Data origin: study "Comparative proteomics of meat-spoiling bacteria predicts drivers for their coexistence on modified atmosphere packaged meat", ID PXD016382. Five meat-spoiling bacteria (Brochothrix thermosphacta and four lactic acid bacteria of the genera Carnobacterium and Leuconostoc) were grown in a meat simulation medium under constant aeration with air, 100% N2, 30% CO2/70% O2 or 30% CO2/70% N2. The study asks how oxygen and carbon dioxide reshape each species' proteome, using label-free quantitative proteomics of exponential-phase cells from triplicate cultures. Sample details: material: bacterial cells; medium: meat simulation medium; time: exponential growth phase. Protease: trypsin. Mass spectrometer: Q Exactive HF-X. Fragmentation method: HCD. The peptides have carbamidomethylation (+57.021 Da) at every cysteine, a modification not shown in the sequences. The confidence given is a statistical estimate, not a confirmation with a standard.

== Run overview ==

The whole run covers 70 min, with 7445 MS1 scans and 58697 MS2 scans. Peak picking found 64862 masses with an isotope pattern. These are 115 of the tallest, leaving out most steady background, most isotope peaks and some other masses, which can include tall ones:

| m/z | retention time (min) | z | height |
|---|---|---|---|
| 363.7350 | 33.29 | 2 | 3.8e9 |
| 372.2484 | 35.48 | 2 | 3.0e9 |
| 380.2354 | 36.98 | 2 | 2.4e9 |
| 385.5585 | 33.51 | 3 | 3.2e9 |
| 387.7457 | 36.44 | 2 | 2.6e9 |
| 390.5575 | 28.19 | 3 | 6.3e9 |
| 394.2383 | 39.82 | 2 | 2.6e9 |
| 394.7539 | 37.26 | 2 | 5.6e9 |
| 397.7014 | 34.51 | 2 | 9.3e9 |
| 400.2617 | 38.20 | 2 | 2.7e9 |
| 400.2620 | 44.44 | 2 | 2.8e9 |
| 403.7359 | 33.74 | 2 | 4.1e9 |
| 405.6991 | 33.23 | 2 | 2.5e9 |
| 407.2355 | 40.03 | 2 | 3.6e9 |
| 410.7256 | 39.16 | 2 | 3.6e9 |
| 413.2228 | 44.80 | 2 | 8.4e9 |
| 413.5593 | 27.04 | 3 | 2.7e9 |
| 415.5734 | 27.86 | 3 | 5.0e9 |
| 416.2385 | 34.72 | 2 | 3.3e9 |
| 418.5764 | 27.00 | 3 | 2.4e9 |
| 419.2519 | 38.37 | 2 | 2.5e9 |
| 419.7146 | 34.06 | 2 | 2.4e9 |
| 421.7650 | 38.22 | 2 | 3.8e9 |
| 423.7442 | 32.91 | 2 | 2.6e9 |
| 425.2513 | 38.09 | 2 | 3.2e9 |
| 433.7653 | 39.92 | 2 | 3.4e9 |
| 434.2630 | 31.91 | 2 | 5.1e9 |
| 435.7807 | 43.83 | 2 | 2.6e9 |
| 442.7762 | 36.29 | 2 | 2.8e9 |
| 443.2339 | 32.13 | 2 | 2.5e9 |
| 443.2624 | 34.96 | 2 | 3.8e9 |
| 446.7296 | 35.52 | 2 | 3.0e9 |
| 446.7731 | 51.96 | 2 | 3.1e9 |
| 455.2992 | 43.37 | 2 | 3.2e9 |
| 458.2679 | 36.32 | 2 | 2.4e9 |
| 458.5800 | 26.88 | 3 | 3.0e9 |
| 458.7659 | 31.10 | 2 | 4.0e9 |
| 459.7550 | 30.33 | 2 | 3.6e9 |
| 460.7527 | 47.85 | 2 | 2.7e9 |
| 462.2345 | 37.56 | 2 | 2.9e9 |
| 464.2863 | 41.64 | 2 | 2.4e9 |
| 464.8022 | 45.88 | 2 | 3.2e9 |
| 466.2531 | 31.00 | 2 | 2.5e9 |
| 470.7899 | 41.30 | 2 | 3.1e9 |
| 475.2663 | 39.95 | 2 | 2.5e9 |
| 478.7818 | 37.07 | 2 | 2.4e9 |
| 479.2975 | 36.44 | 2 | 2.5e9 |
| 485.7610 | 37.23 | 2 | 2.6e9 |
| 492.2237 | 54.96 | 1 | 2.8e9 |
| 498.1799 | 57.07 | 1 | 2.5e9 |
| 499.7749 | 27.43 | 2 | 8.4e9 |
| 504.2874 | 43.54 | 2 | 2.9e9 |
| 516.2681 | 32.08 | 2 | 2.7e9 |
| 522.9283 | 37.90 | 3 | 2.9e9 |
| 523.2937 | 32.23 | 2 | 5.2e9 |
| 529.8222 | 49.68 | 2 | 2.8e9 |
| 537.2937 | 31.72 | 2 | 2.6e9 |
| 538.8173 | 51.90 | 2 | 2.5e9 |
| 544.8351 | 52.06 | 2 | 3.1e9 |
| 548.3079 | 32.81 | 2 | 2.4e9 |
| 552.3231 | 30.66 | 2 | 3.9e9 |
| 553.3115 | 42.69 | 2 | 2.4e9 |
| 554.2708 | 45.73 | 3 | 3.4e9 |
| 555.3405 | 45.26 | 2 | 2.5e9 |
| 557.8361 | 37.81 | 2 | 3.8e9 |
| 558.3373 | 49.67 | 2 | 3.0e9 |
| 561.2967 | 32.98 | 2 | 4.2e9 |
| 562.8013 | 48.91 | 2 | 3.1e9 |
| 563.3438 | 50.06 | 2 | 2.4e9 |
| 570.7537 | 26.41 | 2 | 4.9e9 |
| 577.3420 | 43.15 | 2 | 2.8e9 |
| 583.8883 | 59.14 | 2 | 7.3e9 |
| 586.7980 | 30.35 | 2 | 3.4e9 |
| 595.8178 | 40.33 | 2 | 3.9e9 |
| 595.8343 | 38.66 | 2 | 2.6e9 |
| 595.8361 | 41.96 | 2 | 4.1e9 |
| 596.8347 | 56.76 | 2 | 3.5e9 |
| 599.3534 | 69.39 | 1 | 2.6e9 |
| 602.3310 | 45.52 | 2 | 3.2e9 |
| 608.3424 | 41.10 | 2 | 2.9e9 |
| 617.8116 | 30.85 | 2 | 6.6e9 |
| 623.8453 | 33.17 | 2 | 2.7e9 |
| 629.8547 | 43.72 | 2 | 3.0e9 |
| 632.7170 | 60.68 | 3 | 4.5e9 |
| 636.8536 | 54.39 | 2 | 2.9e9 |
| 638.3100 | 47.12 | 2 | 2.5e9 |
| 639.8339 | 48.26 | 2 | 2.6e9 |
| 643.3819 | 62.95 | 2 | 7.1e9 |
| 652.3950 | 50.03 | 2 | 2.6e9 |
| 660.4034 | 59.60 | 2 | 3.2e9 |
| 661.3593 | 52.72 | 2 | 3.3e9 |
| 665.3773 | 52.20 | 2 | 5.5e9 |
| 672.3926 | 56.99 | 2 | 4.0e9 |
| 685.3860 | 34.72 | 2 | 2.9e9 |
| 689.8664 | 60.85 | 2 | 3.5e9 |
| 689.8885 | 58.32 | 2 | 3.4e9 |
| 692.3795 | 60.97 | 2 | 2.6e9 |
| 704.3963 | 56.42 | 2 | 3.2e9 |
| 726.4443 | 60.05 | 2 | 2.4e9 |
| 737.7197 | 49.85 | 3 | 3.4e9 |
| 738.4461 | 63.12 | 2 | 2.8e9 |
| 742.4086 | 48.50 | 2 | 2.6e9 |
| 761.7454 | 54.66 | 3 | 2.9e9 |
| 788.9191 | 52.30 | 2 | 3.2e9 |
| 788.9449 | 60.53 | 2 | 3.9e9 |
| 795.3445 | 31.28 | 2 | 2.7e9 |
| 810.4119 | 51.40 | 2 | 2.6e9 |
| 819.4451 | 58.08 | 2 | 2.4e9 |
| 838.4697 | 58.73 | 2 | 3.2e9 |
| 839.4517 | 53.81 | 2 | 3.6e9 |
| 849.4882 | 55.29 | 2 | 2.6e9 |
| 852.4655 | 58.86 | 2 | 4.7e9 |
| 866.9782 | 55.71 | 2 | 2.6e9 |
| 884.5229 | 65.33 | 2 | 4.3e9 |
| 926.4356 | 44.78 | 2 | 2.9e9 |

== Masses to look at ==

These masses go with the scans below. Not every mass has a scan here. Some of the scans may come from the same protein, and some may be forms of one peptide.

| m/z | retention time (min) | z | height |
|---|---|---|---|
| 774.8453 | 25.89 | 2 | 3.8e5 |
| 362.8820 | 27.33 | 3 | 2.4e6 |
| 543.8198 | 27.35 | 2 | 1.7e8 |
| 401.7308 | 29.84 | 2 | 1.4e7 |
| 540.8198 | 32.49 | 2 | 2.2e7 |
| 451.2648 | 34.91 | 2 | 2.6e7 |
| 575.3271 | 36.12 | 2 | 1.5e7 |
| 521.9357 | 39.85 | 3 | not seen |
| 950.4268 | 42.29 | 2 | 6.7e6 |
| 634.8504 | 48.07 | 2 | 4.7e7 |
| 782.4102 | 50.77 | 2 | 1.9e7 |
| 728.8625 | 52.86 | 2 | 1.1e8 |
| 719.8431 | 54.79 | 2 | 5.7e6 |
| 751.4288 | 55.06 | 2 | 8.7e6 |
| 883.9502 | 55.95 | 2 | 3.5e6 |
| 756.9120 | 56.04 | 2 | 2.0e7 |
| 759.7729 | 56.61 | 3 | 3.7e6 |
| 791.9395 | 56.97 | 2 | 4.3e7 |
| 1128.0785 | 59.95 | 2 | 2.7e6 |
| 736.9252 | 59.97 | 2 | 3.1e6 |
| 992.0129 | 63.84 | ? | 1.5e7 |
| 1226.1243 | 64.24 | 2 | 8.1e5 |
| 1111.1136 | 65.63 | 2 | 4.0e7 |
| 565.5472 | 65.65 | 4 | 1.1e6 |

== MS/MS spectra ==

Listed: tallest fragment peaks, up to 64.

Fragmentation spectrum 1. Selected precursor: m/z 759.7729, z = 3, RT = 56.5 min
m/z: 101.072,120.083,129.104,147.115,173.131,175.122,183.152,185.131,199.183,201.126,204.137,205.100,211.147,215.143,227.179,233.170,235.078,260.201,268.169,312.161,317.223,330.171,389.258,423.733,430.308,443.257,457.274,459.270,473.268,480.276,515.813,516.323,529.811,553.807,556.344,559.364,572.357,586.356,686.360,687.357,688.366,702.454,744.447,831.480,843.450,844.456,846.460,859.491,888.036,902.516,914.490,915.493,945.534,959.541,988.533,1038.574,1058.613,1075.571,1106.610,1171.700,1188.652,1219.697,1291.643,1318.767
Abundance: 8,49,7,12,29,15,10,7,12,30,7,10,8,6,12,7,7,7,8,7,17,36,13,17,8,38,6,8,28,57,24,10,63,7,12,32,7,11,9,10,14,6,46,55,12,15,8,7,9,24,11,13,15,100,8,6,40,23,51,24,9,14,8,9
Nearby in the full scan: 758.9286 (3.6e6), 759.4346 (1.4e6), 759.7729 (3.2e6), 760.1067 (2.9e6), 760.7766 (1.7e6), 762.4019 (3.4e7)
Peptide call: LPGLIAHQEVLFGASGQGLTIR - high, 99%
Protein: 4-hydroxy-tetrahydrodipicolinate reductase (dapB, A0A291KI08)
Matched peaks: {"959.541": "b9", "529.811": "b10^2", "480.276": "b9^2", "831.480": "y8", "1106.610": "y11", "120.083": "imm F", "744.447": "y7", "1058.613": "b10", "559.364": "y5", "1171.700": "b11", "902.516": "y9", "175.122": "y1", "1219.697": "y12", "389.258": "y3", "199.183": "internal-LI-28", "227.179": "internal-LI", "586.356": "b11^2", "183.152": "a2", "205.100": "internal-FG", "1318.767": "b12", "211.147": "b2", "268.169": "b3", "101.072": "imm Q", "185.131": "internal-IA", "553.807": "y11^2", "215.143": "internal-LT"}

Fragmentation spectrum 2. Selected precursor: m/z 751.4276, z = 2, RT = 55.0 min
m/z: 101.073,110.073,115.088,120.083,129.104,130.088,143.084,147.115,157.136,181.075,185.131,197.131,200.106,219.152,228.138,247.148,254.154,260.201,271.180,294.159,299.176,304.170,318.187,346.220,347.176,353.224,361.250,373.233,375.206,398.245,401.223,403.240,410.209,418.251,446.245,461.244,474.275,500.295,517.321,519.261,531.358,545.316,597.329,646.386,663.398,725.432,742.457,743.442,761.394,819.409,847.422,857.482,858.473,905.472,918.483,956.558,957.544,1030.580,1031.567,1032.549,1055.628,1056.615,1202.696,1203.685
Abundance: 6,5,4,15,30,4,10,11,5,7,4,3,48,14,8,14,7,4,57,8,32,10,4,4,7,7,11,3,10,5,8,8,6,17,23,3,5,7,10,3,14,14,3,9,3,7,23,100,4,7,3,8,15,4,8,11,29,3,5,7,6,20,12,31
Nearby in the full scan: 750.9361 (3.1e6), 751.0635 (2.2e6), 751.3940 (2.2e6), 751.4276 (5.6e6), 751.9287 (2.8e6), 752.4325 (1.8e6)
Peptide call: AAGVFVVDPN(deam)GITIK - high, 99%
Protein: Glyoxalase family protein (BTBSAS_70003, A0A2X0SC92)
Matched peaks: {"743.442": "y7", "271.180": "a4", "200.106": "b3", "299.176": "b4", "1203.685": "y11", "129.104": "y1-18", "957.544": "y9", "446.245": "b5", "1056.615": "y10", "418.251": "a5", "120.083": "imm F", "858.473": "y8", "219.152": "internal-VF-28", "531.358": "y5", "247.148": "internal-VF", "545.316": "b6", "147.115": "y1", "361.250": "y3", "143.084": "b2", "517.321": "a6", "304.170": "internal-GVF", "375.206": "internal-AGVF", "646.386": "y6", "403.240": "internal-GVFV", "228.138": "internal-AGV", "725.432": "y7-18", "346.220": "internal-VFV", "130.088": "y1-17", "260.201": "y2", "115.088": "a2", "461.244": "internal-FVVD", "597.329": "internal-PN(deam)GITI"}

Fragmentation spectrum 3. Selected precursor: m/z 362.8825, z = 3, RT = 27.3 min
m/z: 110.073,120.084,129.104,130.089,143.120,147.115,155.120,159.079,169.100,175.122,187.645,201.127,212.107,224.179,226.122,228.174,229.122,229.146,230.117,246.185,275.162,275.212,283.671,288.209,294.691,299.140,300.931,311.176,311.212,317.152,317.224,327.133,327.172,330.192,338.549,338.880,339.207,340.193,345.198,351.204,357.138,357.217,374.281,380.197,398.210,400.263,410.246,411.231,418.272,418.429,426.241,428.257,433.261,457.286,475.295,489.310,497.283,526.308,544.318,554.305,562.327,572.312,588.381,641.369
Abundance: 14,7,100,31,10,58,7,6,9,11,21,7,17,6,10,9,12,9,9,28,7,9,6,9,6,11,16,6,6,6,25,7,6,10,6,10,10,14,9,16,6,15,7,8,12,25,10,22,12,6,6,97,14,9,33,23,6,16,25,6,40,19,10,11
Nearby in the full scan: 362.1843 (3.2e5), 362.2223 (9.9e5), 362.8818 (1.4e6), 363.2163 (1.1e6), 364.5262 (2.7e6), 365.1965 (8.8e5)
Peptide call: KLDAPSGTAVK - high, 99%
Protein: 4-hydroxy-tetrahydrodipicolinate reductase (dapB, A0A291KI08)
Matched peaks: {"129.104": "y1-18", "428.257": "b4", "147.115": "y1", "562.327": "y6", "475.295": "y5", "130.089": "y1-17", "246.185": "y2", "544.318": "y6-18", "317.224": "y3", "400.263": "y4-18", "411.231": "b4-17", "212.107": "internal-GTA-18", "357.217": "b3", "340.193": "b3-17", "229.122": "internal-LD", "418.272": "y4", "641.369": "y7-18", "339.207": "b3-18", "330.192": "y7^2", "410.246": "b4-18", "169.100": "internal-AP", "457.286": "y5-18", "228.174": "y2-18", "229.146": "y5-18^2", "230.117": "internal-GTA", "201.127": "y4-17^2", "317.152": "internal-SGTA", "159.079": "internal-GT", "224.179": "b2-18"}

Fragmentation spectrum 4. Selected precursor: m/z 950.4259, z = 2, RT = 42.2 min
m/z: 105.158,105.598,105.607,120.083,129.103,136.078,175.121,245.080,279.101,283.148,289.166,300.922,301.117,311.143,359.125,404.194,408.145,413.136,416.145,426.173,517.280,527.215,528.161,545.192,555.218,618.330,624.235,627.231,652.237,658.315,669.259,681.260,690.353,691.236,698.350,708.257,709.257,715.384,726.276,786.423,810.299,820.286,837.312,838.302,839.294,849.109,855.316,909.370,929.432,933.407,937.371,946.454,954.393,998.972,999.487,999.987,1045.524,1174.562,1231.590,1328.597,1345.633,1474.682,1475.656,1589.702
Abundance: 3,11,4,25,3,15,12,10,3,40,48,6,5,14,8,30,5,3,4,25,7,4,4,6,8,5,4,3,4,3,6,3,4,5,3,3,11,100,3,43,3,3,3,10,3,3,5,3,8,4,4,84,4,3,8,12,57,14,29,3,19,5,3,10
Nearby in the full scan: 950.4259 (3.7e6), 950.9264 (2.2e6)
Peptide call: FYDENGEVCAPTIDNR - high, 99%
Protein: RNA polymerase subunit sigma-70 (deoR, A0A1D2LIC1)
Matched peaks: {"715.384": "y6", "946.454": "y8", "1045.524": "y9", "289.166": "y2", "786.423": "y7", "283.148": "a2", "404.194": "y3", "1231.590": "y11", "426.173": "b3", "120.083": "imm F", "1345.633": "y12", "136.078": "imm Y", "1174.562": "y10", "311.143": "b2", "175.121": "y1", "709.257": "b6-17", "838.302": "b7-17", "245.080": "internal-DE", "1589.702": "y14", "359.125": "internal-DEN", "929.432": "y8-17", "555.218": "b4", "517.280": "y4", "669.259": "b5", "301.117": "internal-ENG", "618.330": "y5", "408.145": "internal-YDE", "1474.682": "y13", "937.371": "b8-17", "652.237": "b5-17", "954.393": "b8", "416.145": "internal-DENG", "279.101": "internal-YD", "698.350": "y6-17", "726.276": "b6", "837.312": "b7-18", "1328.597": "y12-17"}

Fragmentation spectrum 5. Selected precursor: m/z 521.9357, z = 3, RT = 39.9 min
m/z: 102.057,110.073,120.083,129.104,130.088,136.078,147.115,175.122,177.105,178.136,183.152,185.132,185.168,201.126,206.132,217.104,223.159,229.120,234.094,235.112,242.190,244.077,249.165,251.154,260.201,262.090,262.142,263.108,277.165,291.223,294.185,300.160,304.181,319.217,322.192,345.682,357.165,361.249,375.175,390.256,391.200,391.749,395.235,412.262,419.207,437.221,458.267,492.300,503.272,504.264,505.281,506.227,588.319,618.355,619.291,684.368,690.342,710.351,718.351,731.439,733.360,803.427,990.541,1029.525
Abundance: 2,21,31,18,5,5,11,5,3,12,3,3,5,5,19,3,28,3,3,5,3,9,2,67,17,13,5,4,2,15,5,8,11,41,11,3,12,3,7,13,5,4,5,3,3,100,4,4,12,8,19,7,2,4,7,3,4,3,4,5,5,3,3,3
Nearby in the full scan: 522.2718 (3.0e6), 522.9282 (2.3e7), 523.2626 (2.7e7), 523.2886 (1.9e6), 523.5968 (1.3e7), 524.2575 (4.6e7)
Peptide call: KEVM(ox)DVLNIDSER - fairly high, 90%
Protein: Nitroreductase family protein (ydgI, A0A1D2KAH3)
Matched peaks: {"619.291": "b5", "506.227": "y4", "733.360": "y6", "175.122": "y1", "391.200": "y3", "718.351": "b6", "102.057": "imm E"}

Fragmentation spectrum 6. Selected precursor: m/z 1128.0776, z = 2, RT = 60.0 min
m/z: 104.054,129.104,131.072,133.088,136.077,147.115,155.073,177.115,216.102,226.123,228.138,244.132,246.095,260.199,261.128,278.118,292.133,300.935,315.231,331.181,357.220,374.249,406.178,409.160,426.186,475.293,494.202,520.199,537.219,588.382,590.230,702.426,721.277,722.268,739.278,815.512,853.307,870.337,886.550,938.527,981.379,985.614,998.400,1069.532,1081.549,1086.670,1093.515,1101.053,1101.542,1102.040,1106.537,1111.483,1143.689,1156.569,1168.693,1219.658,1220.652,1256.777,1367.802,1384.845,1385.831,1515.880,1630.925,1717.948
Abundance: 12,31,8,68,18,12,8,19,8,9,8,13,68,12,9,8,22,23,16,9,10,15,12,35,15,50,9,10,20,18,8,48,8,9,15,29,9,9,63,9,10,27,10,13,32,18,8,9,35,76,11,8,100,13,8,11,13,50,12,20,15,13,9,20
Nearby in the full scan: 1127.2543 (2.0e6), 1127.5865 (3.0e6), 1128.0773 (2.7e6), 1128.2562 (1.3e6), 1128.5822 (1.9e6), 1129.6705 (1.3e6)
Peptide call: MNYQSDMQLGTVALNITNLK at M+1 - high, 99%
Protein: Glyoxalase family protein (BTBSAS_70003, A0A2X0SC92)
Matched peaks: {"1143.689": "y11", "246.095": "b2", "886.550": "y8", "475.293": "y4", "1256.777": "y12", "702.426": "y6", "409.160": "b3", "129.104": "y1-18", "815.512": "y7", "985.614": "y9", "292.133": "internal-YQ", "537.219": "b4", "1717.948": "y16", "1384.845": "y13", "136.077": "imm Y", "1086.670": "y10", "588.382": "y5", "374.249": "y3", "739.278": "b6", "1515.880": "y14", "147.115": "y1", "104.054": "imm M", "260.199": "y2", "1367.802": "y13-17", "406.178": "internal-NYQ", "357.220": "y3-17", "520.199": "b4-17", "853.307": "b7-17", "1630.925": "y15", "216.102": "internal-QS", "721.277": "b6-18", "1111.483": "b9", "228.138": "internal-LN", "278.118": "internal-NY"}

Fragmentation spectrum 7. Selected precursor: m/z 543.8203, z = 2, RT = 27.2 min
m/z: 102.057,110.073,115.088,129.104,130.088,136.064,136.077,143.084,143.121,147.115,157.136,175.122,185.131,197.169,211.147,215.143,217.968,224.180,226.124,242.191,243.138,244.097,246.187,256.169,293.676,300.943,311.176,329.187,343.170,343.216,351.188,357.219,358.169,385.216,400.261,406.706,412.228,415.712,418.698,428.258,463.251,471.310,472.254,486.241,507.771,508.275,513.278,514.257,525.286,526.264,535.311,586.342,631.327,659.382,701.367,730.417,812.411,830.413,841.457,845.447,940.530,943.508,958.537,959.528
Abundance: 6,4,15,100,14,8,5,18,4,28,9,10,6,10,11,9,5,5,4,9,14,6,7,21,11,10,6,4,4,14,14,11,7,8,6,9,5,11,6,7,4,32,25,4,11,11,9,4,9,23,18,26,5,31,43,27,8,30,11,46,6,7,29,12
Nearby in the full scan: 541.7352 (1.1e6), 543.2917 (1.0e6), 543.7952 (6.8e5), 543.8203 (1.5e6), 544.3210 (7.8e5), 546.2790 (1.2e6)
The same neutral mass as scan 3, in a different charge state and at about the same time. Shared peaks include that scan's b3, b4, y1 and y2.
Peptide call: KLDAPSGTAVK - high, 99%
Protein: 4-hydroxy-tetrahydrodipicolinate reductase (dapB, A0A291KI08)
Matched peaks: {"129.104": "y1-18", "845.447": "y9", "659.382": "y7", "958.537": "y10", "147.115": "y1", "730.417": "y8", "535.311": "precursor-17^2", "130.088": "y1-17", "841.457": "b9", "357.219": "b3", "513.278": "internal-PSGTAV", "242.191": "b2", "246.187": "y2", "428.258": "b4", "400.261": "y4-18", "940.530": "b10", "412.228": "b9-18^2", "224.180": "b2-18", "329.187": "internal-GTAV", "343.170": "internal-PSGT"}

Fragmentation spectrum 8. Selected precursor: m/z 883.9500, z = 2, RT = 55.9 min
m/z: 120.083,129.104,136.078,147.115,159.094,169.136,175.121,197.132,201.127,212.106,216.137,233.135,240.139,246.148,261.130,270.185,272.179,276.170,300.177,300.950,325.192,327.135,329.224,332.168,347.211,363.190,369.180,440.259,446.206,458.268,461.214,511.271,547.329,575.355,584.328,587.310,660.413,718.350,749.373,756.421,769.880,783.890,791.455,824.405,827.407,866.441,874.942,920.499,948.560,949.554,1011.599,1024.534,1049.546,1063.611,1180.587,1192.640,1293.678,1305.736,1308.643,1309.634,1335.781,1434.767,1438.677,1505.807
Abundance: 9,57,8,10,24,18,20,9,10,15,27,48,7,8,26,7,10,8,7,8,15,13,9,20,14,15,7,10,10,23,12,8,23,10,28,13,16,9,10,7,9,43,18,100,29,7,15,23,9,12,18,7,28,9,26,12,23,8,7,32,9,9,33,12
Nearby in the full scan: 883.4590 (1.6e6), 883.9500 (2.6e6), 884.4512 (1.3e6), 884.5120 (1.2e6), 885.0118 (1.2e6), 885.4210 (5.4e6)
Peptide call: ISKEEMEEMLSLATR - high, 99%
Protein: Nitroreductase family protein (ydgI, A0A1D2KAH3)
Matched peaks: {"783.890": "y13^2", "1438.677": "y12", "1309.634": "y11", "827.407": "y14^2", "1049.546": "y9", "1180.587": "y10", "920.499": "y8", "547.329": "y5", "458.268": "b4", "332.168": "internal-MLS", "175.121": "y1", "791.455": "y7", "660.413": "y6", "874.942": "precursor-18^2", "347.211": "y3", "587.310": "b5", "461.214": "internal-EMLS", "440.259": "b4-18", "201.127": "b2", "329.224": "b3", "718.350": "b6", "276.170": "y2"}

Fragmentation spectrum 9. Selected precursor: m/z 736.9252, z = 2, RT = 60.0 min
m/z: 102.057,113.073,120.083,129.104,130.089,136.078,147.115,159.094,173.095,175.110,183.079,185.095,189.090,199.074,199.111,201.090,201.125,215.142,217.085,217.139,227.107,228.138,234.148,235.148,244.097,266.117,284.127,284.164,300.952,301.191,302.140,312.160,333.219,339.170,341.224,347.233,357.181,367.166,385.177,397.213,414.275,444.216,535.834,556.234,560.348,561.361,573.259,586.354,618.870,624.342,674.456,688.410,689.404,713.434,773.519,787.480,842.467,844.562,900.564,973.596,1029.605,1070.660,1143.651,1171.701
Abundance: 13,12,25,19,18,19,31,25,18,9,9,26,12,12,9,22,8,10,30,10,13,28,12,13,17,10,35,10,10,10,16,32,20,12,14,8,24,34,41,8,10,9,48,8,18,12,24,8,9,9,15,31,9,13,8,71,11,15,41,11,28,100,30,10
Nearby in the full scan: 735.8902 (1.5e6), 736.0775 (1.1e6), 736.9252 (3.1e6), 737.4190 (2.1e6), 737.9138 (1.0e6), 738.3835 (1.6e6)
Peptide call: EATTPEAVLTILSK - high, 99%
Protein: PTS mannose transporter subunit IIAB (BTBSAS_20080, A0A1D2KUG7)
Matched peaks: {"1070.660": "y10", "535.834": "y10^2", "385.177": "b4-18", "284.127": "b3-18", "147.115": "y1", "201.090": "b2", "129.104": "y1-18", "173.095": "a2", "130.089": "y1-17", "302.140": "b3", "674.456": "y6", "844.562": "y8", "102.057": "a1", "234.148": "y2", "561.361": "y5", "973.596": "y9", "414.275": "y8-17^2", "1171.701": "y11", "183.079": "b2-18", "586.354": "y11^2", "347.233": "y3", "397.213": "internal-PEAV", "773.519": "y7"}
Apparently also in the isolation window: DTLNEIVQNLSVK (2+, m/z 736.91): b2 217.085, y3 333.219, b4 444.216, y5 560.348, b5 573.259, y6 688.410, y7 787.480, y8 900.564, y9 1029.605, y10 1143.651

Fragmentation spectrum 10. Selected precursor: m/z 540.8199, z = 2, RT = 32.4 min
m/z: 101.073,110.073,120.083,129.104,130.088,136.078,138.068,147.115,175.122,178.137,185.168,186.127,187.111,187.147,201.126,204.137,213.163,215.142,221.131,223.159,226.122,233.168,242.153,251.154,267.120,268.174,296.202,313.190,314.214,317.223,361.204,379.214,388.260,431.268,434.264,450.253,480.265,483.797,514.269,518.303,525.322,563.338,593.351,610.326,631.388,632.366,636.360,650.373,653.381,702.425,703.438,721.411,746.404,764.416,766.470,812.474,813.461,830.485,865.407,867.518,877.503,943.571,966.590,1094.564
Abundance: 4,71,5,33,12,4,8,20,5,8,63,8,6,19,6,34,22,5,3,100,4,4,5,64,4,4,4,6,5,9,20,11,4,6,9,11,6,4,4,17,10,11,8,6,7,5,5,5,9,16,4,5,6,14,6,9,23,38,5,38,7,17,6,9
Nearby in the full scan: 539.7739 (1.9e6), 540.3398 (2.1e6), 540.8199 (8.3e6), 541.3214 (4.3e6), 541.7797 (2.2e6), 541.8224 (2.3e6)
Peptide call: HIQAISNLGK - high, 99%
Protein: RNA polymerase subunit sigma-70 (deoR, A0A1D2LIC1)
Matched peaks: {"223.159": "a2", "110.073": "imm H", "251.154": "b2", "830.485": "y8", "204.137": "y2", "129.104": "y1-18", "813.461": "y8-17", "361.204": "b3-18", "147.115": "y1", "518.303": "y5", "943.571": "y9", "702.425": "y7", "764.416": "b7", "130.088": "y1-17", "450.253": "b4", "563.338": "b5", "379.214": "b3", "317.223": "y3", "812.474": "y8-18", "186.127": "y2-18", "631.388": "y6", "877.503": "b8", "313.190": "internal-IQA", "431.268": "y4", "746.404": "b7-18", "187.111": "y2-17", "201.126": "internal-IS", "632.366": "b6-18", "242.153": "internal-IQ", "650.373": "b6", "101.073": "imm Q"}
Apparently also in the isolation window: IVTIQHLQK (2+, m/z 540.34): b2 213.163, b3 314.214, y3 388.260, y4 525.322, y5 653.381, y6 766.470, y7 867.518, y8 966.590

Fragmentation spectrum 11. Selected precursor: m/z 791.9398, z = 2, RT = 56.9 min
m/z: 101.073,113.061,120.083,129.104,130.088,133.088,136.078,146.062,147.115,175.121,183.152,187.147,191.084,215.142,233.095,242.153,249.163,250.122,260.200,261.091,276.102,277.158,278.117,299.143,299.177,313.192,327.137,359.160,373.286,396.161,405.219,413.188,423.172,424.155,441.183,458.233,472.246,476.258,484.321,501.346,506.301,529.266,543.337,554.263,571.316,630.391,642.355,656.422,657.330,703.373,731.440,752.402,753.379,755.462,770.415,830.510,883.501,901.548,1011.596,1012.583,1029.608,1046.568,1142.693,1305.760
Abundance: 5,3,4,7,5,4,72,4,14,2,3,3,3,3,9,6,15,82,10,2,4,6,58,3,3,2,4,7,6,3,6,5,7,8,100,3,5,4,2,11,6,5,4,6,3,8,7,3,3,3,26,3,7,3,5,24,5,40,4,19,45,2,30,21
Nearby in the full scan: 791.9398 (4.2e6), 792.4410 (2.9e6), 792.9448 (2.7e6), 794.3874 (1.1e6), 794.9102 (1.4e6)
Peptide call: NYYIQAVTEQIIK - high, 99%
Protein: Nitroreductase family protein (ydgI, A0A1D2KAH3)
Matched peaks: {"441.183": "b3", "250.122": "a2", "136.078": "imm Y", "278.117": "b2", "1029.608": "y9", "901.548": "y8", "1142.693": "y10", "731.440": "y6", "830.510": "y7", "1305.760": "y11", "1012.583": "y9-17", "249.163": "internal-YI-28", "147.115": "y1", "501.346": "y4", "260.200": "y2", "630.391": "y5", "424.155": "b3-17", "359.160": "internal-TEQ", "423.172": "b3-18", "129.104": "y1-18", "554.263": "b4", "242.153": "internal-IQ", "277.158": "internal-YI", "373.286": "y3", "506.301": "y9-18^2", "405.219": "internal-YIQ", "130.088": "y1-17", "472.246": "internal-TEQI", "413.188": "a3", "101.073": "imm Q", "1011.596": "y9-18", "327.137": "internal-YY", "476.258": "internal-YIQA", "299.143": "internal-YY-28", "458.233": "internal-VTEQ", "299.177": "internal-QAV", "261.091": "b2-17", "484.321": "y4-17", "313.192": "internal-IQA"}

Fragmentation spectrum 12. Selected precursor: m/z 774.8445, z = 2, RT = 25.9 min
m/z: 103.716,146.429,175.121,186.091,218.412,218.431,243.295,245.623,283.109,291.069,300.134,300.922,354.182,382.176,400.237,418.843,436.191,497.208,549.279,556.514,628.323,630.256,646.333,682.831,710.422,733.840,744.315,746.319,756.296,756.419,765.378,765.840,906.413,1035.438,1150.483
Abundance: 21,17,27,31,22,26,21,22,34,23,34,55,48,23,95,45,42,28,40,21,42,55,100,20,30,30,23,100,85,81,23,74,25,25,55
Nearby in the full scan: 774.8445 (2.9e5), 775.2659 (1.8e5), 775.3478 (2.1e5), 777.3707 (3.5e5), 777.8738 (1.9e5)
Peptide call: QGNVDEEETM(ox)PGAR - high, 99%
Protein: 4-hydroxy-tetrahydrodipicolinate reductase (dapB, A0A291KI08)
Matched peaks: {"400.237": "y4", "765.840": "precursor-18^2", "1150.483": "y10", "283.109": "b3-17", "300.134": "b3", "186.091": "b2", "497.208": "b5-17", "175.121": "y1", "906.413": "y8", "382.176": "b4-17"}

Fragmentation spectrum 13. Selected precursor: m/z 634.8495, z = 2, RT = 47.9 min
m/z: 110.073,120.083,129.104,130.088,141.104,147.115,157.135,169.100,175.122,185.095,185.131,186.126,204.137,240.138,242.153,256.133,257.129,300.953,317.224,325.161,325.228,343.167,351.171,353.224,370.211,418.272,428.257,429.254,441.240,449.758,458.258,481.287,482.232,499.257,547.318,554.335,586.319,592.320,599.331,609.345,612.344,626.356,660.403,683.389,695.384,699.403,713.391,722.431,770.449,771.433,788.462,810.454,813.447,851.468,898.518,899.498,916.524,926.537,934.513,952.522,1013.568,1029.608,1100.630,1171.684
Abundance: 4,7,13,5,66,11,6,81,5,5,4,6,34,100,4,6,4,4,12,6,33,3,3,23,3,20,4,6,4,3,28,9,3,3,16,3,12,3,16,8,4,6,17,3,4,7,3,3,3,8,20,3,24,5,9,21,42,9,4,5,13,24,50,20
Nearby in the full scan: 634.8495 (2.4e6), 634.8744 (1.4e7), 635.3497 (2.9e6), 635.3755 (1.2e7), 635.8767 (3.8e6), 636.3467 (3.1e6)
Peptide call: APSSINLQPWR - high, 99%
Protein: Nitroreductase family protein (ydgI, A0A1D2KAH3)
Matched peaks: {"169.100": "b2", "141.104": "a2", "458.258": "y3", "813.447": "y6", "599.331": "y10^2", "1013.568": "y8", "586.319": "y4", "926.537": "y7", "699.403": "y5", "256.133": "b3", "175.122": "y1", "428.257": "internal-SINL", "612.344": "internal-PSSINL", "343.167": "b4", "499.257": "internal-PSSIN", "683.389": "b7"}

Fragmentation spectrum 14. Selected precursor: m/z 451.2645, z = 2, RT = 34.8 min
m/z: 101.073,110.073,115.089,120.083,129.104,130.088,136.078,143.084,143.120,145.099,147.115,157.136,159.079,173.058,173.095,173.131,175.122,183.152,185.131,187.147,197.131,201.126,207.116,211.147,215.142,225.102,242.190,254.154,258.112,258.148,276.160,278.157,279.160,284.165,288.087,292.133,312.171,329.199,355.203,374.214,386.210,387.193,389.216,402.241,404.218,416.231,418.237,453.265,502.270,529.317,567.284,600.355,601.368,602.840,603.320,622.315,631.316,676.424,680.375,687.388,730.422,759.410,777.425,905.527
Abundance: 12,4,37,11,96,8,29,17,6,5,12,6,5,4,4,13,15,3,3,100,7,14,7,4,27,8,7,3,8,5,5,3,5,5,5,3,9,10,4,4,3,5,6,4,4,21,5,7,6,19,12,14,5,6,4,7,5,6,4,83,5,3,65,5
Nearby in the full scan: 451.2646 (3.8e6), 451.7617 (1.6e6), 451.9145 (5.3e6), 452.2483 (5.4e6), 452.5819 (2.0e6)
Peptide call: TLSALSPGR - high, 99%
Protein: Putative luciferase-like monooxygenase (BTBSAS_50125, A0A2X0Q3B7)
Matched peaks: {"187.147": "a2", "687.388": "y7", "215.142": "b2", "416.231": "y4", "529.317": "y5", "175.122": "y1", "600.355": "y6", "329.199": "y3", "312.171": "y3-17", "197.131": "b2-18", "284.165": "b3-18", "355.203": "b4-18"}

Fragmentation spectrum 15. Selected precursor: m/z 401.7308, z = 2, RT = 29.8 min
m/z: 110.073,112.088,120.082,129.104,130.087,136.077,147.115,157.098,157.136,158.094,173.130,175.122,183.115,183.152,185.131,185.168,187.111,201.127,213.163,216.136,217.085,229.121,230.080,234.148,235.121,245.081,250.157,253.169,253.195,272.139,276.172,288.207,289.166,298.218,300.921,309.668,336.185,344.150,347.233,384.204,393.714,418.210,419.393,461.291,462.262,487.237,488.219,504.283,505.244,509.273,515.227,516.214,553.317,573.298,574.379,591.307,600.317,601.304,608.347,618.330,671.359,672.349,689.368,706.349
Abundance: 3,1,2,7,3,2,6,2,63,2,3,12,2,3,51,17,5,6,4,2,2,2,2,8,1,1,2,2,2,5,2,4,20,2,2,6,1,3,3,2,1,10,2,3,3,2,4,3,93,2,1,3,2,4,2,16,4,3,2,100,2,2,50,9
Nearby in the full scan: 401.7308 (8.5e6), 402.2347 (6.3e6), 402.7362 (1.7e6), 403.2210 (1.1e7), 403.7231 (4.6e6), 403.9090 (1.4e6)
Peptide call: LAISENR - high, 99%
Protein: Putative luciferase-like monooxygenase (BTBSAS_50125, A0A2X0Q3B7)
Matched peaks: {"618.330": "y5", "505.244": "y4", "157.136": "a2", "185.131": "b2", "689.368": "y6", "289.166": "y2", "175.122": "y1", "418.210": "y3", "309.668": "y5^2", "201.127": "internal-IS", "272.139": "y2-17", "488.219": "y4-17", "600.317": "y5-18", "601.304": "y5-17", "173.130": "internal-IS-28", "217.085": "internal-SE", "158.094": "y1-17", "671.359": "y6-18", "298.218": "b3", "183.115": "internal-IS-18", "487.237": "y4-18", "336.185": "y6-18^2", "112.088": "imm R-17"}

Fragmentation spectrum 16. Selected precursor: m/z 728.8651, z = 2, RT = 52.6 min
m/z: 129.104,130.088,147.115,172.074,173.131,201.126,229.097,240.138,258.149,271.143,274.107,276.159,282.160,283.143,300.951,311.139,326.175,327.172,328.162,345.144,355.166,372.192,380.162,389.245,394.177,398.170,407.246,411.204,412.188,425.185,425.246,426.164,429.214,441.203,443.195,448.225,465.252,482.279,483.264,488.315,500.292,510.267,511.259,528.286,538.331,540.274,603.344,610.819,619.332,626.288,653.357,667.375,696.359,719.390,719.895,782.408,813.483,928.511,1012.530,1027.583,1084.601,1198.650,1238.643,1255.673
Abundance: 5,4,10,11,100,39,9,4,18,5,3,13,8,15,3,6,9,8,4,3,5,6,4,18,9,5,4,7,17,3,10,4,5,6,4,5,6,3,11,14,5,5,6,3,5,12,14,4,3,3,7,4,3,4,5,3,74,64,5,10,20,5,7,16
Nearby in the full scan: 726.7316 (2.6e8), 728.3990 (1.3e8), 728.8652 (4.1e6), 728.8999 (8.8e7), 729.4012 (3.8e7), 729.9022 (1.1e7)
Peptide call: unidentified

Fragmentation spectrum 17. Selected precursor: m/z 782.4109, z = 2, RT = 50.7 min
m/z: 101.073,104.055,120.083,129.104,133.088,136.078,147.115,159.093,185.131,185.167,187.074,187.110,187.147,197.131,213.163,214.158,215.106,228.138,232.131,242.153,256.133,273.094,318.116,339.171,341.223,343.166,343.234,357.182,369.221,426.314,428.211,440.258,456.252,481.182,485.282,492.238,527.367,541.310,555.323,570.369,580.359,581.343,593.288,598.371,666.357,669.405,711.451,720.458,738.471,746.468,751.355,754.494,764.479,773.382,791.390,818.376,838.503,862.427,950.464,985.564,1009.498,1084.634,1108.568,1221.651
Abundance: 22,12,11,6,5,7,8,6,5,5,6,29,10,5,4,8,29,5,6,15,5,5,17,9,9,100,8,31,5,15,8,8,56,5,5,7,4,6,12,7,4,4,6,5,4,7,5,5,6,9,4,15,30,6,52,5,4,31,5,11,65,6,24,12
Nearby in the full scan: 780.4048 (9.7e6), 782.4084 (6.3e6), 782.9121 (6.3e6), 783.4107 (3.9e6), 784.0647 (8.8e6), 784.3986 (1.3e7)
Peptide call: DVQLVFAPTTSEEK - high, 99%
Protein: RNA polymerase subunit sigma-70 (deoR, A0A1D2LIC1)
Matched peaks: {"343.166": "b3", "1009.498": "y9", "456.252": "b4", "791.390": "y7", "862.427": "y8", "187.110": "a2", "215.106": "b2", "1108.568": "y10", "101.073": "imm Q", "242.153": "internal-QL", "555.323": "b5", "1221.651": "y11", "120.083": "imm F", "341.223": "internal-VQL", "214.158": "internal-QL-28", "147.115": "y1", "492.238": "y4", "129.104": "y1-18", "593.288": "y5", "773.382": "y7-18", "228.138": "internal-VQ", "185.167": "internal-LV-28", "213.163": "internal-LV", "666.357": "y12-18^2"}

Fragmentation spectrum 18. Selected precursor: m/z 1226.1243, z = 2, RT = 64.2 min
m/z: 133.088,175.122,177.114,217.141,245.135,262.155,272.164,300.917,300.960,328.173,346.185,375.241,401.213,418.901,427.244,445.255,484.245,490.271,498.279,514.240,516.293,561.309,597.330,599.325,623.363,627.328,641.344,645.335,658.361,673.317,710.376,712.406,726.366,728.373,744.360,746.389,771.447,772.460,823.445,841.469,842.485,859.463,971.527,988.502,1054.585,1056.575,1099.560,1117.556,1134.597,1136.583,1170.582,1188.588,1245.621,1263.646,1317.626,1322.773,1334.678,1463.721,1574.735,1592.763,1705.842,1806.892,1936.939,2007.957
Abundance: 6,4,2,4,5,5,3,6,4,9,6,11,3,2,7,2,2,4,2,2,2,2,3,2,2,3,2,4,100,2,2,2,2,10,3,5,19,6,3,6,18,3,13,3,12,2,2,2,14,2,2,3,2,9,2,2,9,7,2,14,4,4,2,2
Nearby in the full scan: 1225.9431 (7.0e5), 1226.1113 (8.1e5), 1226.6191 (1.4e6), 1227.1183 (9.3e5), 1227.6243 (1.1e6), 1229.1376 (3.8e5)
Peptide call: MITVAETIEEAEYEALPADISR - high, 99%
Protein: Putative luciferase-like monooxygenase (BTBSAS_50125, A0A2X0Q3B7)
Matched peaks: {"658.361": "y6", "771.447": "y7", "842.485": "y8", "1592.763": "y14", "1134.597": "y10", "971.527": "y9", "375.241": "y3", "728.373": "b7-18", "1263.646": "y11", "1334.678": "y12", "328.173": "b3-18", "427.244": "b4-18", "1463.721": "y13", "346.185": "b3", "841.469": "b8-18", "262.155": "y2", "746.389": "b7", "245.135": "b2", "490.271": "y4", "1705.842": "y15", "217.141": "a2", "175.122": "y1", "645.335": "b6", "1806.892": "y16", "1188.588": "b11", "988.502": "b9", "627.328": "b6-18", "859.463": "b8", "272.164": "internal-TVA", "516.293": "b5", "498.279": "b5-18", "1317.626": "b12", "641.344": "y6-17", "561.309": "y5", "1170.582": "b11-18", "1099.560": "b10-18", "1574.735": "y14-18", "445.255": "b4", "1245.621": "y11-18", "1117.556": "b10", "484.245": "internal-PADIS"}

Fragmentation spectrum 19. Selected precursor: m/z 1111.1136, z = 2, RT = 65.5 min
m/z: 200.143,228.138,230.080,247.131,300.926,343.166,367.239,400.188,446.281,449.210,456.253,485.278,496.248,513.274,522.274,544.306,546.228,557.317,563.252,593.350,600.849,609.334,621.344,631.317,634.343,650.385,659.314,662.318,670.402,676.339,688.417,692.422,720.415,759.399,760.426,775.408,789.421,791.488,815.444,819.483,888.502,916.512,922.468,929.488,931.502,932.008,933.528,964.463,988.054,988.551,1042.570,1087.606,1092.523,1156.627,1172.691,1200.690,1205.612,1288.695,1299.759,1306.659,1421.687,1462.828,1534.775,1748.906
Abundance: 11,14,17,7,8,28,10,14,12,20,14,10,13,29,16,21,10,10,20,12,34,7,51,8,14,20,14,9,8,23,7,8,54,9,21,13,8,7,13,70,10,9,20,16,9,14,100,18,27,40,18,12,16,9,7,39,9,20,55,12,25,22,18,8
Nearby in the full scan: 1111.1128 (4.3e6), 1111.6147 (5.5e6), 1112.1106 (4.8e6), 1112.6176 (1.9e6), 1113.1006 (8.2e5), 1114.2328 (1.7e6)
Peptide call: LGVDHVVVNPGLVYGLDNILD - high, 99%
Protein: 4-hydroxy-tetrahydrodipicolinate reductase (dapB, A0A291KI08)
Matched peaks: {"933.528": "b9", "819.483": "b8", "1299.759": "b13", "720.415": "b7", "621.344": "b6", "988.551": "b19^2 iso1", "1200.690": "b12", "600.849": "b12^2", "343.166": "internal-LDN", "988.054": "b19^2", "1462.828": "b14", "544.306": "b11^2", "760.426": "b15^2", "650.385": "b13^2", "922.468": "y8", "1288.695": "y12", "449.210": "internal-YGLD", "230.080": "internal-DN", "522.274": "b5", "456.253": "y4-18", "400.188": "internal-GLDN", "228.138": "internal-NI", "932.008": "b18^2 iso1", "593.350": "a6", "1087.606": "b11", "200.143": "internal-NI-28", "367.239": "internal-PGLV", "759.399": "y7", "931.502": "b18^2", "692.422": "a7", "247.131": "y2", "791.488": "a8", "1172.691": "a12"}
Apparently also in the isolation window: VFGGLTLLDTLQSQDGMASLR (2+, m/z 1111.59): y4 446.281, y6 634.343, y9 964.463, y10 1092.523, y11 1205.612, y12 1306.659, y13 1421.687, y14 1534.775, y16 1748.906

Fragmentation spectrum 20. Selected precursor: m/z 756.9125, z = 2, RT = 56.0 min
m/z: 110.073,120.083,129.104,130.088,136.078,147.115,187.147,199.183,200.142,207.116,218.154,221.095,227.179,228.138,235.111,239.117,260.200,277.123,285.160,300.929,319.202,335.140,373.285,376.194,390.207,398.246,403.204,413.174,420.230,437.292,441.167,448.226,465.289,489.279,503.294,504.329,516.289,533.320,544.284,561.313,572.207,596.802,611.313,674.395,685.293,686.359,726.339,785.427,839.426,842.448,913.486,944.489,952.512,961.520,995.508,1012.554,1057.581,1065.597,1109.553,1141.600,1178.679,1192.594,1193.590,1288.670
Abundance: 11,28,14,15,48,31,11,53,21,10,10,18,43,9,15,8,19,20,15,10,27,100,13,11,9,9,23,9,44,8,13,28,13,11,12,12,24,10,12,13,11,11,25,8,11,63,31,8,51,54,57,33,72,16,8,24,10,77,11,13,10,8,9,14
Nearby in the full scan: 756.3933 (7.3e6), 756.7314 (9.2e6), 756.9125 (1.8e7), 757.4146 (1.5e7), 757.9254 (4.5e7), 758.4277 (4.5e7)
Peptide call: YGNILLLDYETAK - high, 99%
Protein: RNA polymerase subunit sigma-70 (deoR, A0A1D2LIC1)
Matched peaks: {"335.140": "b3", "1065.597": "y9", "952.512": "y8", "839.426": "y7", "136.078": "imm Y", "420.230": "a4", "726.339": "y6", "147.115": "y1", "448.226": "b4", "319.202": "y3", "611.313": "y5", "200.142": "y2-18", "221.095": "b2", "285.160": "internal-GNI", "130.088": "y1-17", "129.104": "y1-18", "561.313": "b5", "544.284": "b5-17", "533.320": "a5", "218.154": "y2", "1178.679": "y10", "398.246": "internal-GNIL", "674.395": "b6"}

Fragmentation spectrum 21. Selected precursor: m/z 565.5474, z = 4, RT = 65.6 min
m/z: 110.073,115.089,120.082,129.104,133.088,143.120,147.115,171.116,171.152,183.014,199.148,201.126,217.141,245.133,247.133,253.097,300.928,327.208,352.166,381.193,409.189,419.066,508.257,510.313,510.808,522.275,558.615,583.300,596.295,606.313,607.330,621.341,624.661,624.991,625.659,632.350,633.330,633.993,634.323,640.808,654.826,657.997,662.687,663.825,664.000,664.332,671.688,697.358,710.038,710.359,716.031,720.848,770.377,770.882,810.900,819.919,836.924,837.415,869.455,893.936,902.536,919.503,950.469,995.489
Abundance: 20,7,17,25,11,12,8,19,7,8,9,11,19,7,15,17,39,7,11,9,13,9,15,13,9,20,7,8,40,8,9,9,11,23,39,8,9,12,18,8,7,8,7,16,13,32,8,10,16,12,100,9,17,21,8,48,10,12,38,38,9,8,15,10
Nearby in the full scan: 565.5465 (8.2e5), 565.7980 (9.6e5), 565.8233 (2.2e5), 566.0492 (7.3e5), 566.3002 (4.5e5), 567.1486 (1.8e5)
Peptide call: LGVDHVVVNPGLVYGLDNILD with a calcium ion in place of two protons (+37.947 Da); the site is not settled - low, 40%
Protein: 4-hydroxy-tetrahydrodipicolinate reductase (dapB, A0A291KI08), if the peptide is right
Matched peaks: {"110.073": "imm H", "522.275": "b5", "171.116": "b2", "247.133": "y2", "950.469": "b18^2", "143.120": "a2", "995.489": "y18^2", "621.341": "b6"}

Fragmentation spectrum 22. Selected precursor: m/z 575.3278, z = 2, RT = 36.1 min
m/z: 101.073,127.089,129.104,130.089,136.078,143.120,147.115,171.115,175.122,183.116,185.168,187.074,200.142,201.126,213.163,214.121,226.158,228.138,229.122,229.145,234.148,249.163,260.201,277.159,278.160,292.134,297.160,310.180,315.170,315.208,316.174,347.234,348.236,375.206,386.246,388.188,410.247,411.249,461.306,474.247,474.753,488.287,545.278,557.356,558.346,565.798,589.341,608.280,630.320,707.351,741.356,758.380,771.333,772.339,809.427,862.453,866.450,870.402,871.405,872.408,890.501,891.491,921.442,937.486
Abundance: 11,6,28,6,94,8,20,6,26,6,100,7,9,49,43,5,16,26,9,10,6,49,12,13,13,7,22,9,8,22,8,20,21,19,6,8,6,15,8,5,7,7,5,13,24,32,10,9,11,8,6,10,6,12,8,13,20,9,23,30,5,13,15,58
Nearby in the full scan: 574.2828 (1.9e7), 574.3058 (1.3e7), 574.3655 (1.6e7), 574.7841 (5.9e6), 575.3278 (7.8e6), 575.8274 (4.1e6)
Peptide call: LVAGGYTINNK - high, 99%
Protein: Glyoxalase family protein (BTBSAS_70003, A0A2X0SC92)
Matched peaks: {"185.168": "a2", "136.078": "imm Y", "937.486": "y9", "213.163": "b2", "129.104": "y1-18", "228.138": "internal-VAG", "866.450": "y8", "147.115": "y1", "375.206": "y3", "589.341": "y5", "809.427": "y7", "488.287": "y4", "130.089": "y1-17"}

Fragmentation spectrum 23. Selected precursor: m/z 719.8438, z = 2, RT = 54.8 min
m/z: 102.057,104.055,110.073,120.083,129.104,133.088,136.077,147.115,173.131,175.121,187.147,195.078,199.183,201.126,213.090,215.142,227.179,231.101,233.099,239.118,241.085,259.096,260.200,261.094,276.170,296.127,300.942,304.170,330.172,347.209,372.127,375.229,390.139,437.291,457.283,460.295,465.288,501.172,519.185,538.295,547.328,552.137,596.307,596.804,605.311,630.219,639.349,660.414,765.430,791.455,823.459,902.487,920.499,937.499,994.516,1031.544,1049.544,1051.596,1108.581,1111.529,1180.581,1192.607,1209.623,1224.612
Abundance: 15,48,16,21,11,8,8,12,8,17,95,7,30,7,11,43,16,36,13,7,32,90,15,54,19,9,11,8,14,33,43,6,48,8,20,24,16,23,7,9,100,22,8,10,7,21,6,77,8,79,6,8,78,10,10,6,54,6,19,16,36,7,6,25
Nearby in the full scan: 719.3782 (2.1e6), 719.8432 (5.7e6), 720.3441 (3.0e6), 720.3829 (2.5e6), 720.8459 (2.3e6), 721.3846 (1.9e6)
Relative to scan 8, this peptide measures about 328.21 Da lighter. The peaks in common include scan 8's y2, y3, y5, y6, y7, y8, y9 and y10. Moved by the same mass: scan 8's b5 to 259.096 (b2 here), b6 to 390.139 (b3 here).
Peptide call: EEMEEMLSLATR - high, 99%
Protein: Nitroreductase family protein (ydgI, A0A1D2KAH3)
Matched peaks: {"547.328": "y5", "259.096": "b2", "791.455": "y7", "920.499": "y8", "660.414": "y6", "1049.544": "y9", "261.094": "internal-EM", "104.055": "imm M", "390.139": "b3", "372.127": "b3-18", "231.101": "a2", "1180.581": "y10", "347.209": "y3", "241.085": "b2-18", "460.295": "y4", "501.172": "b4-18", "630.219": "b5-18", "276.170": "y2", "175.121": "y1", "102.057": "a1", "233.099": "internal-EM-28", "173.131": "internal-LS-28", "902.487": "y8-18", "201.126": "internal-LS", "519.185": "b4"}

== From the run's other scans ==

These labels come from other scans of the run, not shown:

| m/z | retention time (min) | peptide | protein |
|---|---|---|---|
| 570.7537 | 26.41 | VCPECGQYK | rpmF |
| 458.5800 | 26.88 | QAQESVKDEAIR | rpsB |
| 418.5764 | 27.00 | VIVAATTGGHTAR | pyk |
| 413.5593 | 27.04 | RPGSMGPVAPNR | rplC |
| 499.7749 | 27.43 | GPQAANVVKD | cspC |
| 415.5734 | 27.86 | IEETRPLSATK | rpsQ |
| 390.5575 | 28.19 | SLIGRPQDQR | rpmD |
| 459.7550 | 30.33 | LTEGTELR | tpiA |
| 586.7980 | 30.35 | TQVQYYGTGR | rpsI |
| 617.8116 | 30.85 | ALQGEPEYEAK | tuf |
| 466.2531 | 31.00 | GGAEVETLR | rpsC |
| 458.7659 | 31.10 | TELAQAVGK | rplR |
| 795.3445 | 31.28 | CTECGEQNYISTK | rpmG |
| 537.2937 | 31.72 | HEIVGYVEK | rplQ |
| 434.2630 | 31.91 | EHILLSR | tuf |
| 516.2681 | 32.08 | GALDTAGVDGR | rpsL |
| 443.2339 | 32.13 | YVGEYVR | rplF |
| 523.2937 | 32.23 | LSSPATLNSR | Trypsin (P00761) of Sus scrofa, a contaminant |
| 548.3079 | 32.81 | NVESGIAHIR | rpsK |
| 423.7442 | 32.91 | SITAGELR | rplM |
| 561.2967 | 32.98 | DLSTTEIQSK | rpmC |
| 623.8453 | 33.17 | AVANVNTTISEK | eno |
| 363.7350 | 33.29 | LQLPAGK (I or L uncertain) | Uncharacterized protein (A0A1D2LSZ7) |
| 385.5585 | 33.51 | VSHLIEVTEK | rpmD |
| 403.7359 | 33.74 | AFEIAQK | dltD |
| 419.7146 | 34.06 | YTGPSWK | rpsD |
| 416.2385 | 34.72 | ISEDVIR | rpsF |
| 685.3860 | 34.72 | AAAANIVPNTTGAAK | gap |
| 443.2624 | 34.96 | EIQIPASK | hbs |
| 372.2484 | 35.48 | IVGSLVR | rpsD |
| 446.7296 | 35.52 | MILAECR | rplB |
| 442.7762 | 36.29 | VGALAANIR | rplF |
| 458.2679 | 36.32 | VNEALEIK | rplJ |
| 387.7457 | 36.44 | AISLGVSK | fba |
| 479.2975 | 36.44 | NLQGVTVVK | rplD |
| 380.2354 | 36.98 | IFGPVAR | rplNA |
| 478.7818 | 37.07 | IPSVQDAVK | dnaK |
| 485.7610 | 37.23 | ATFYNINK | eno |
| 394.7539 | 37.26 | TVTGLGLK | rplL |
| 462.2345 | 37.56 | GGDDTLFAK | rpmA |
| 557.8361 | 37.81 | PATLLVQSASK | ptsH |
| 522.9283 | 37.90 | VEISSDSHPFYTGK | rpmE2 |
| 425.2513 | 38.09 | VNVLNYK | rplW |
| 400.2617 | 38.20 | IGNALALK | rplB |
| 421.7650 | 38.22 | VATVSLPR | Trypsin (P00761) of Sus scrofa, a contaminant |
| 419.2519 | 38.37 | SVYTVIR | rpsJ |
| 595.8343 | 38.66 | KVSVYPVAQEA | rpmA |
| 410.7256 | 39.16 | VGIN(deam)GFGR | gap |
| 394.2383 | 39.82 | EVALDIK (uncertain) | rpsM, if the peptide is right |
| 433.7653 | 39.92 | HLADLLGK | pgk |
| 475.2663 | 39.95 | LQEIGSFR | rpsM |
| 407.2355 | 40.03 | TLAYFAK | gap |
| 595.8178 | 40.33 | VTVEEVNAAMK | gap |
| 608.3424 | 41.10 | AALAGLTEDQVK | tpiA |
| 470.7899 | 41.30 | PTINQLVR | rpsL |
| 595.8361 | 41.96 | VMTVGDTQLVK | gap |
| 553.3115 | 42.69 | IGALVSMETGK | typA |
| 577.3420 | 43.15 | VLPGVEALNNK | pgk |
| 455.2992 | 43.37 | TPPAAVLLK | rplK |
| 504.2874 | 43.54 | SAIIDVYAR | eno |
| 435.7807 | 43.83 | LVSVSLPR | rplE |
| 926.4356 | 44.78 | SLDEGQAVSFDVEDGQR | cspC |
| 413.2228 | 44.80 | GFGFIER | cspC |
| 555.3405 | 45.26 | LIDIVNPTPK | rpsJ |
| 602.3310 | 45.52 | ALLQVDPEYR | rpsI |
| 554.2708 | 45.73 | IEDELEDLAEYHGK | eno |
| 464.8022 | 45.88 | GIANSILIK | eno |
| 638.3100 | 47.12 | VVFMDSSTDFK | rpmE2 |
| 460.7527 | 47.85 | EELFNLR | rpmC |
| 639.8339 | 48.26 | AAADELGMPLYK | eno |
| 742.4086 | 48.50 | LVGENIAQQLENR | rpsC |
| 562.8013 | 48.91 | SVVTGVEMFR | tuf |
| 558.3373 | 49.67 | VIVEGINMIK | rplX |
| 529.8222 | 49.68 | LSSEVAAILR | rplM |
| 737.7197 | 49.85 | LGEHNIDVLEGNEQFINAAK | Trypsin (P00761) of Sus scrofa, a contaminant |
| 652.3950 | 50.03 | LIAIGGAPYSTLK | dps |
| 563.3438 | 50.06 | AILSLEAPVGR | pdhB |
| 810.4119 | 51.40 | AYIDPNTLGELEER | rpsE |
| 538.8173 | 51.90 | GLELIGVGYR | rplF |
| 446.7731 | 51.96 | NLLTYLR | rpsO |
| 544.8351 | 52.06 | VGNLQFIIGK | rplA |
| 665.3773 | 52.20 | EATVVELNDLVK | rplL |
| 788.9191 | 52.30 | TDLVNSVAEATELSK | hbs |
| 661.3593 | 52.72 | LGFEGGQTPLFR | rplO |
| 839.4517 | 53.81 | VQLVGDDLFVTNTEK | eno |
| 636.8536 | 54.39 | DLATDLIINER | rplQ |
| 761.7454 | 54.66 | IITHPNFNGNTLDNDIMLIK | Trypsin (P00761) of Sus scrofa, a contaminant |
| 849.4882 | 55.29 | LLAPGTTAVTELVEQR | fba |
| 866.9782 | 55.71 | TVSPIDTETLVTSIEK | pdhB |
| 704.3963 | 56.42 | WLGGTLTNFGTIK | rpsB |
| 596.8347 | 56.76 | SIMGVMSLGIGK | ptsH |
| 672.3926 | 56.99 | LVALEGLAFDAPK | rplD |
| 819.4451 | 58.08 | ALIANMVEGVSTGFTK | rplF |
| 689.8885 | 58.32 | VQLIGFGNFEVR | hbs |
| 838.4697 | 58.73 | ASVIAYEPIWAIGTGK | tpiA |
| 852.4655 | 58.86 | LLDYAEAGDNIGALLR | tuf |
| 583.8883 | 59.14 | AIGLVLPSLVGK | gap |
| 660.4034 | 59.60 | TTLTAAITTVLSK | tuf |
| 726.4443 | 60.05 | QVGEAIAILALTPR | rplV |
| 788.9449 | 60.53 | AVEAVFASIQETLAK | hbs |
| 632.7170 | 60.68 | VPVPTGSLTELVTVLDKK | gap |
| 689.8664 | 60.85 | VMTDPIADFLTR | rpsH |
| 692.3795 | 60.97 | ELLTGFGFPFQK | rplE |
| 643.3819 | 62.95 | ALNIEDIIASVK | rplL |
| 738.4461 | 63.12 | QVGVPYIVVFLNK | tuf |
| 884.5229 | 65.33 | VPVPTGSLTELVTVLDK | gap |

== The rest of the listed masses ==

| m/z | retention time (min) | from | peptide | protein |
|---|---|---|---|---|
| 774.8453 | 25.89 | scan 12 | QGNVDEEETM(ox)PGAR | dapB |
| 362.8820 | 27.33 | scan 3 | KLDAPSGTAVK | dapB |
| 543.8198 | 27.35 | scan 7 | KLDAPSGTAVK | dapB |
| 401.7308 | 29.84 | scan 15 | LAISENR | Putative luciferase-like monooxygenase (A0A2X0Q3B7) |
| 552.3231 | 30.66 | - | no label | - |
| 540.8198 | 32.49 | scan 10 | HIQAISNLGK | deoR |
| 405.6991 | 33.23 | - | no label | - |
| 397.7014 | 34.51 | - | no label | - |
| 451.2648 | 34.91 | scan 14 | TLSALSPGR | Putative luciferase-like monooxygenase (A0A2X0Q3B7) |
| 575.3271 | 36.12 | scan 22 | LVAGGYTINNK | Glyoxalase family protein (A0A2X0SC92) |
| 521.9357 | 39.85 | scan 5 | KEVM(ox)DVLNIDSER | ydgI |
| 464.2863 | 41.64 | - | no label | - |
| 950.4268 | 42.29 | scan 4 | FYDENGEVCAPTIDNR | deoR |
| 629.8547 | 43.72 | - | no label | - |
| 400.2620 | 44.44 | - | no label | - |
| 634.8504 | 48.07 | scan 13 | APSSINLQPWR | ydgI |
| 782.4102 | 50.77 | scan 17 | DVQLVFAPTTSEEK | deoR |
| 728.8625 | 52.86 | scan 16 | no label | - |
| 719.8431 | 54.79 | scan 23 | EEMEEMLSLATR | ydgI |
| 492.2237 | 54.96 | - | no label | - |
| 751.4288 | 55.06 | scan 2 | AAGVFVVDPN(deam)GITIK | Glyoxalase family protein (A0A2X0SC92) |
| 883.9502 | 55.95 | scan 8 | ISKEEMEEMLSLATR | ydgI |
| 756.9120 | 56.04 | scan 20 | YGNILLLDYETAK | deoR |
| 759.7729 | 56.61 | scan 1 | LPGLIAHQEVLFGASGQGLTIR | dapB |
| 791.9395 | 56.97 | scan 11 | NYYIQAVTEQIIK | ydgI |
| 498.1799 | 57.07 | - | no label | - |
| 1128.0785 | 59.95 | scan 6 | MNYQSDMQLGTVALNITNLK at M+1 | Glyoxalase family protein (A0A2X0SC92) |
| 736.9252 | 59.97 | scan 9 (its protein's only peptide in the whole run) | EATTPEAVLTILSK | PTS mannose transporter subunit IIAB (A0A1D2KUG7) (rests on one peptide) |
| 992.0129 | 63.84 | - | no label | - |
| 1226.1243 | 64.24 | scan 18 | MITVAETIEEAEYEALPADISR | Putative luciferase-like monooxygenase (A0A2X0Q3B7) |
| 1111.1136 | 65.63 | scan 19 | LGVDHVVVNPGLVYGLDNILD | dapB |
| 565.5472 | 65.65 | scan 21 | LGVDHVVVNPGLVYGLDNILD plus a calcium ion in place of two protons (+37.947 Da), site not determined (only a guess) | dapB, if the peptide is right |
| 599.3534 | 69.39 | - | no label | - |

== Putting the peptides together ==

- Scans 1, 3, 7, 12 and 19: 4 peptides of 4-hydroxy-tetrahydrodipicolinate reductase (dapB, A0A291KI08). These scans cover residues 160-170, 184-197, 211-232 and 247-267 of its 267 residues. Scan 21 may belong here too.
- Scans 2, 6 and 22: 3 peptides of Glyoxalase family protein (BTBSAS_70003, A0A2X0SC92). These scans cover residues 1-20 and 250-275 of its 283 residues.
- Scans 4, 10, 17 and 20: 4 peptides of RNA polymerase subunit sigma-70 (deoR, A0A1D2LIC1). These scans cover residues 76-89, 191-200, 244-259 and 295-307 of its 314 residues.
- Scans 5, 8, 11, 13 and 23: 5 peptides of Nitroreductase family protein (ydgI, A0A1D2KAH3). These scans cover residues 26-51, 113-125 and 166-178 of its 218 residues.
- Scans 14, 15 and 18: 3 peptides of Putative luciferase-like monooxygenase (BTBSAS_50125, A0A2X0Q3B7). These scans cover residues 92-100, 224-245 and 273-279 of its 332 residues.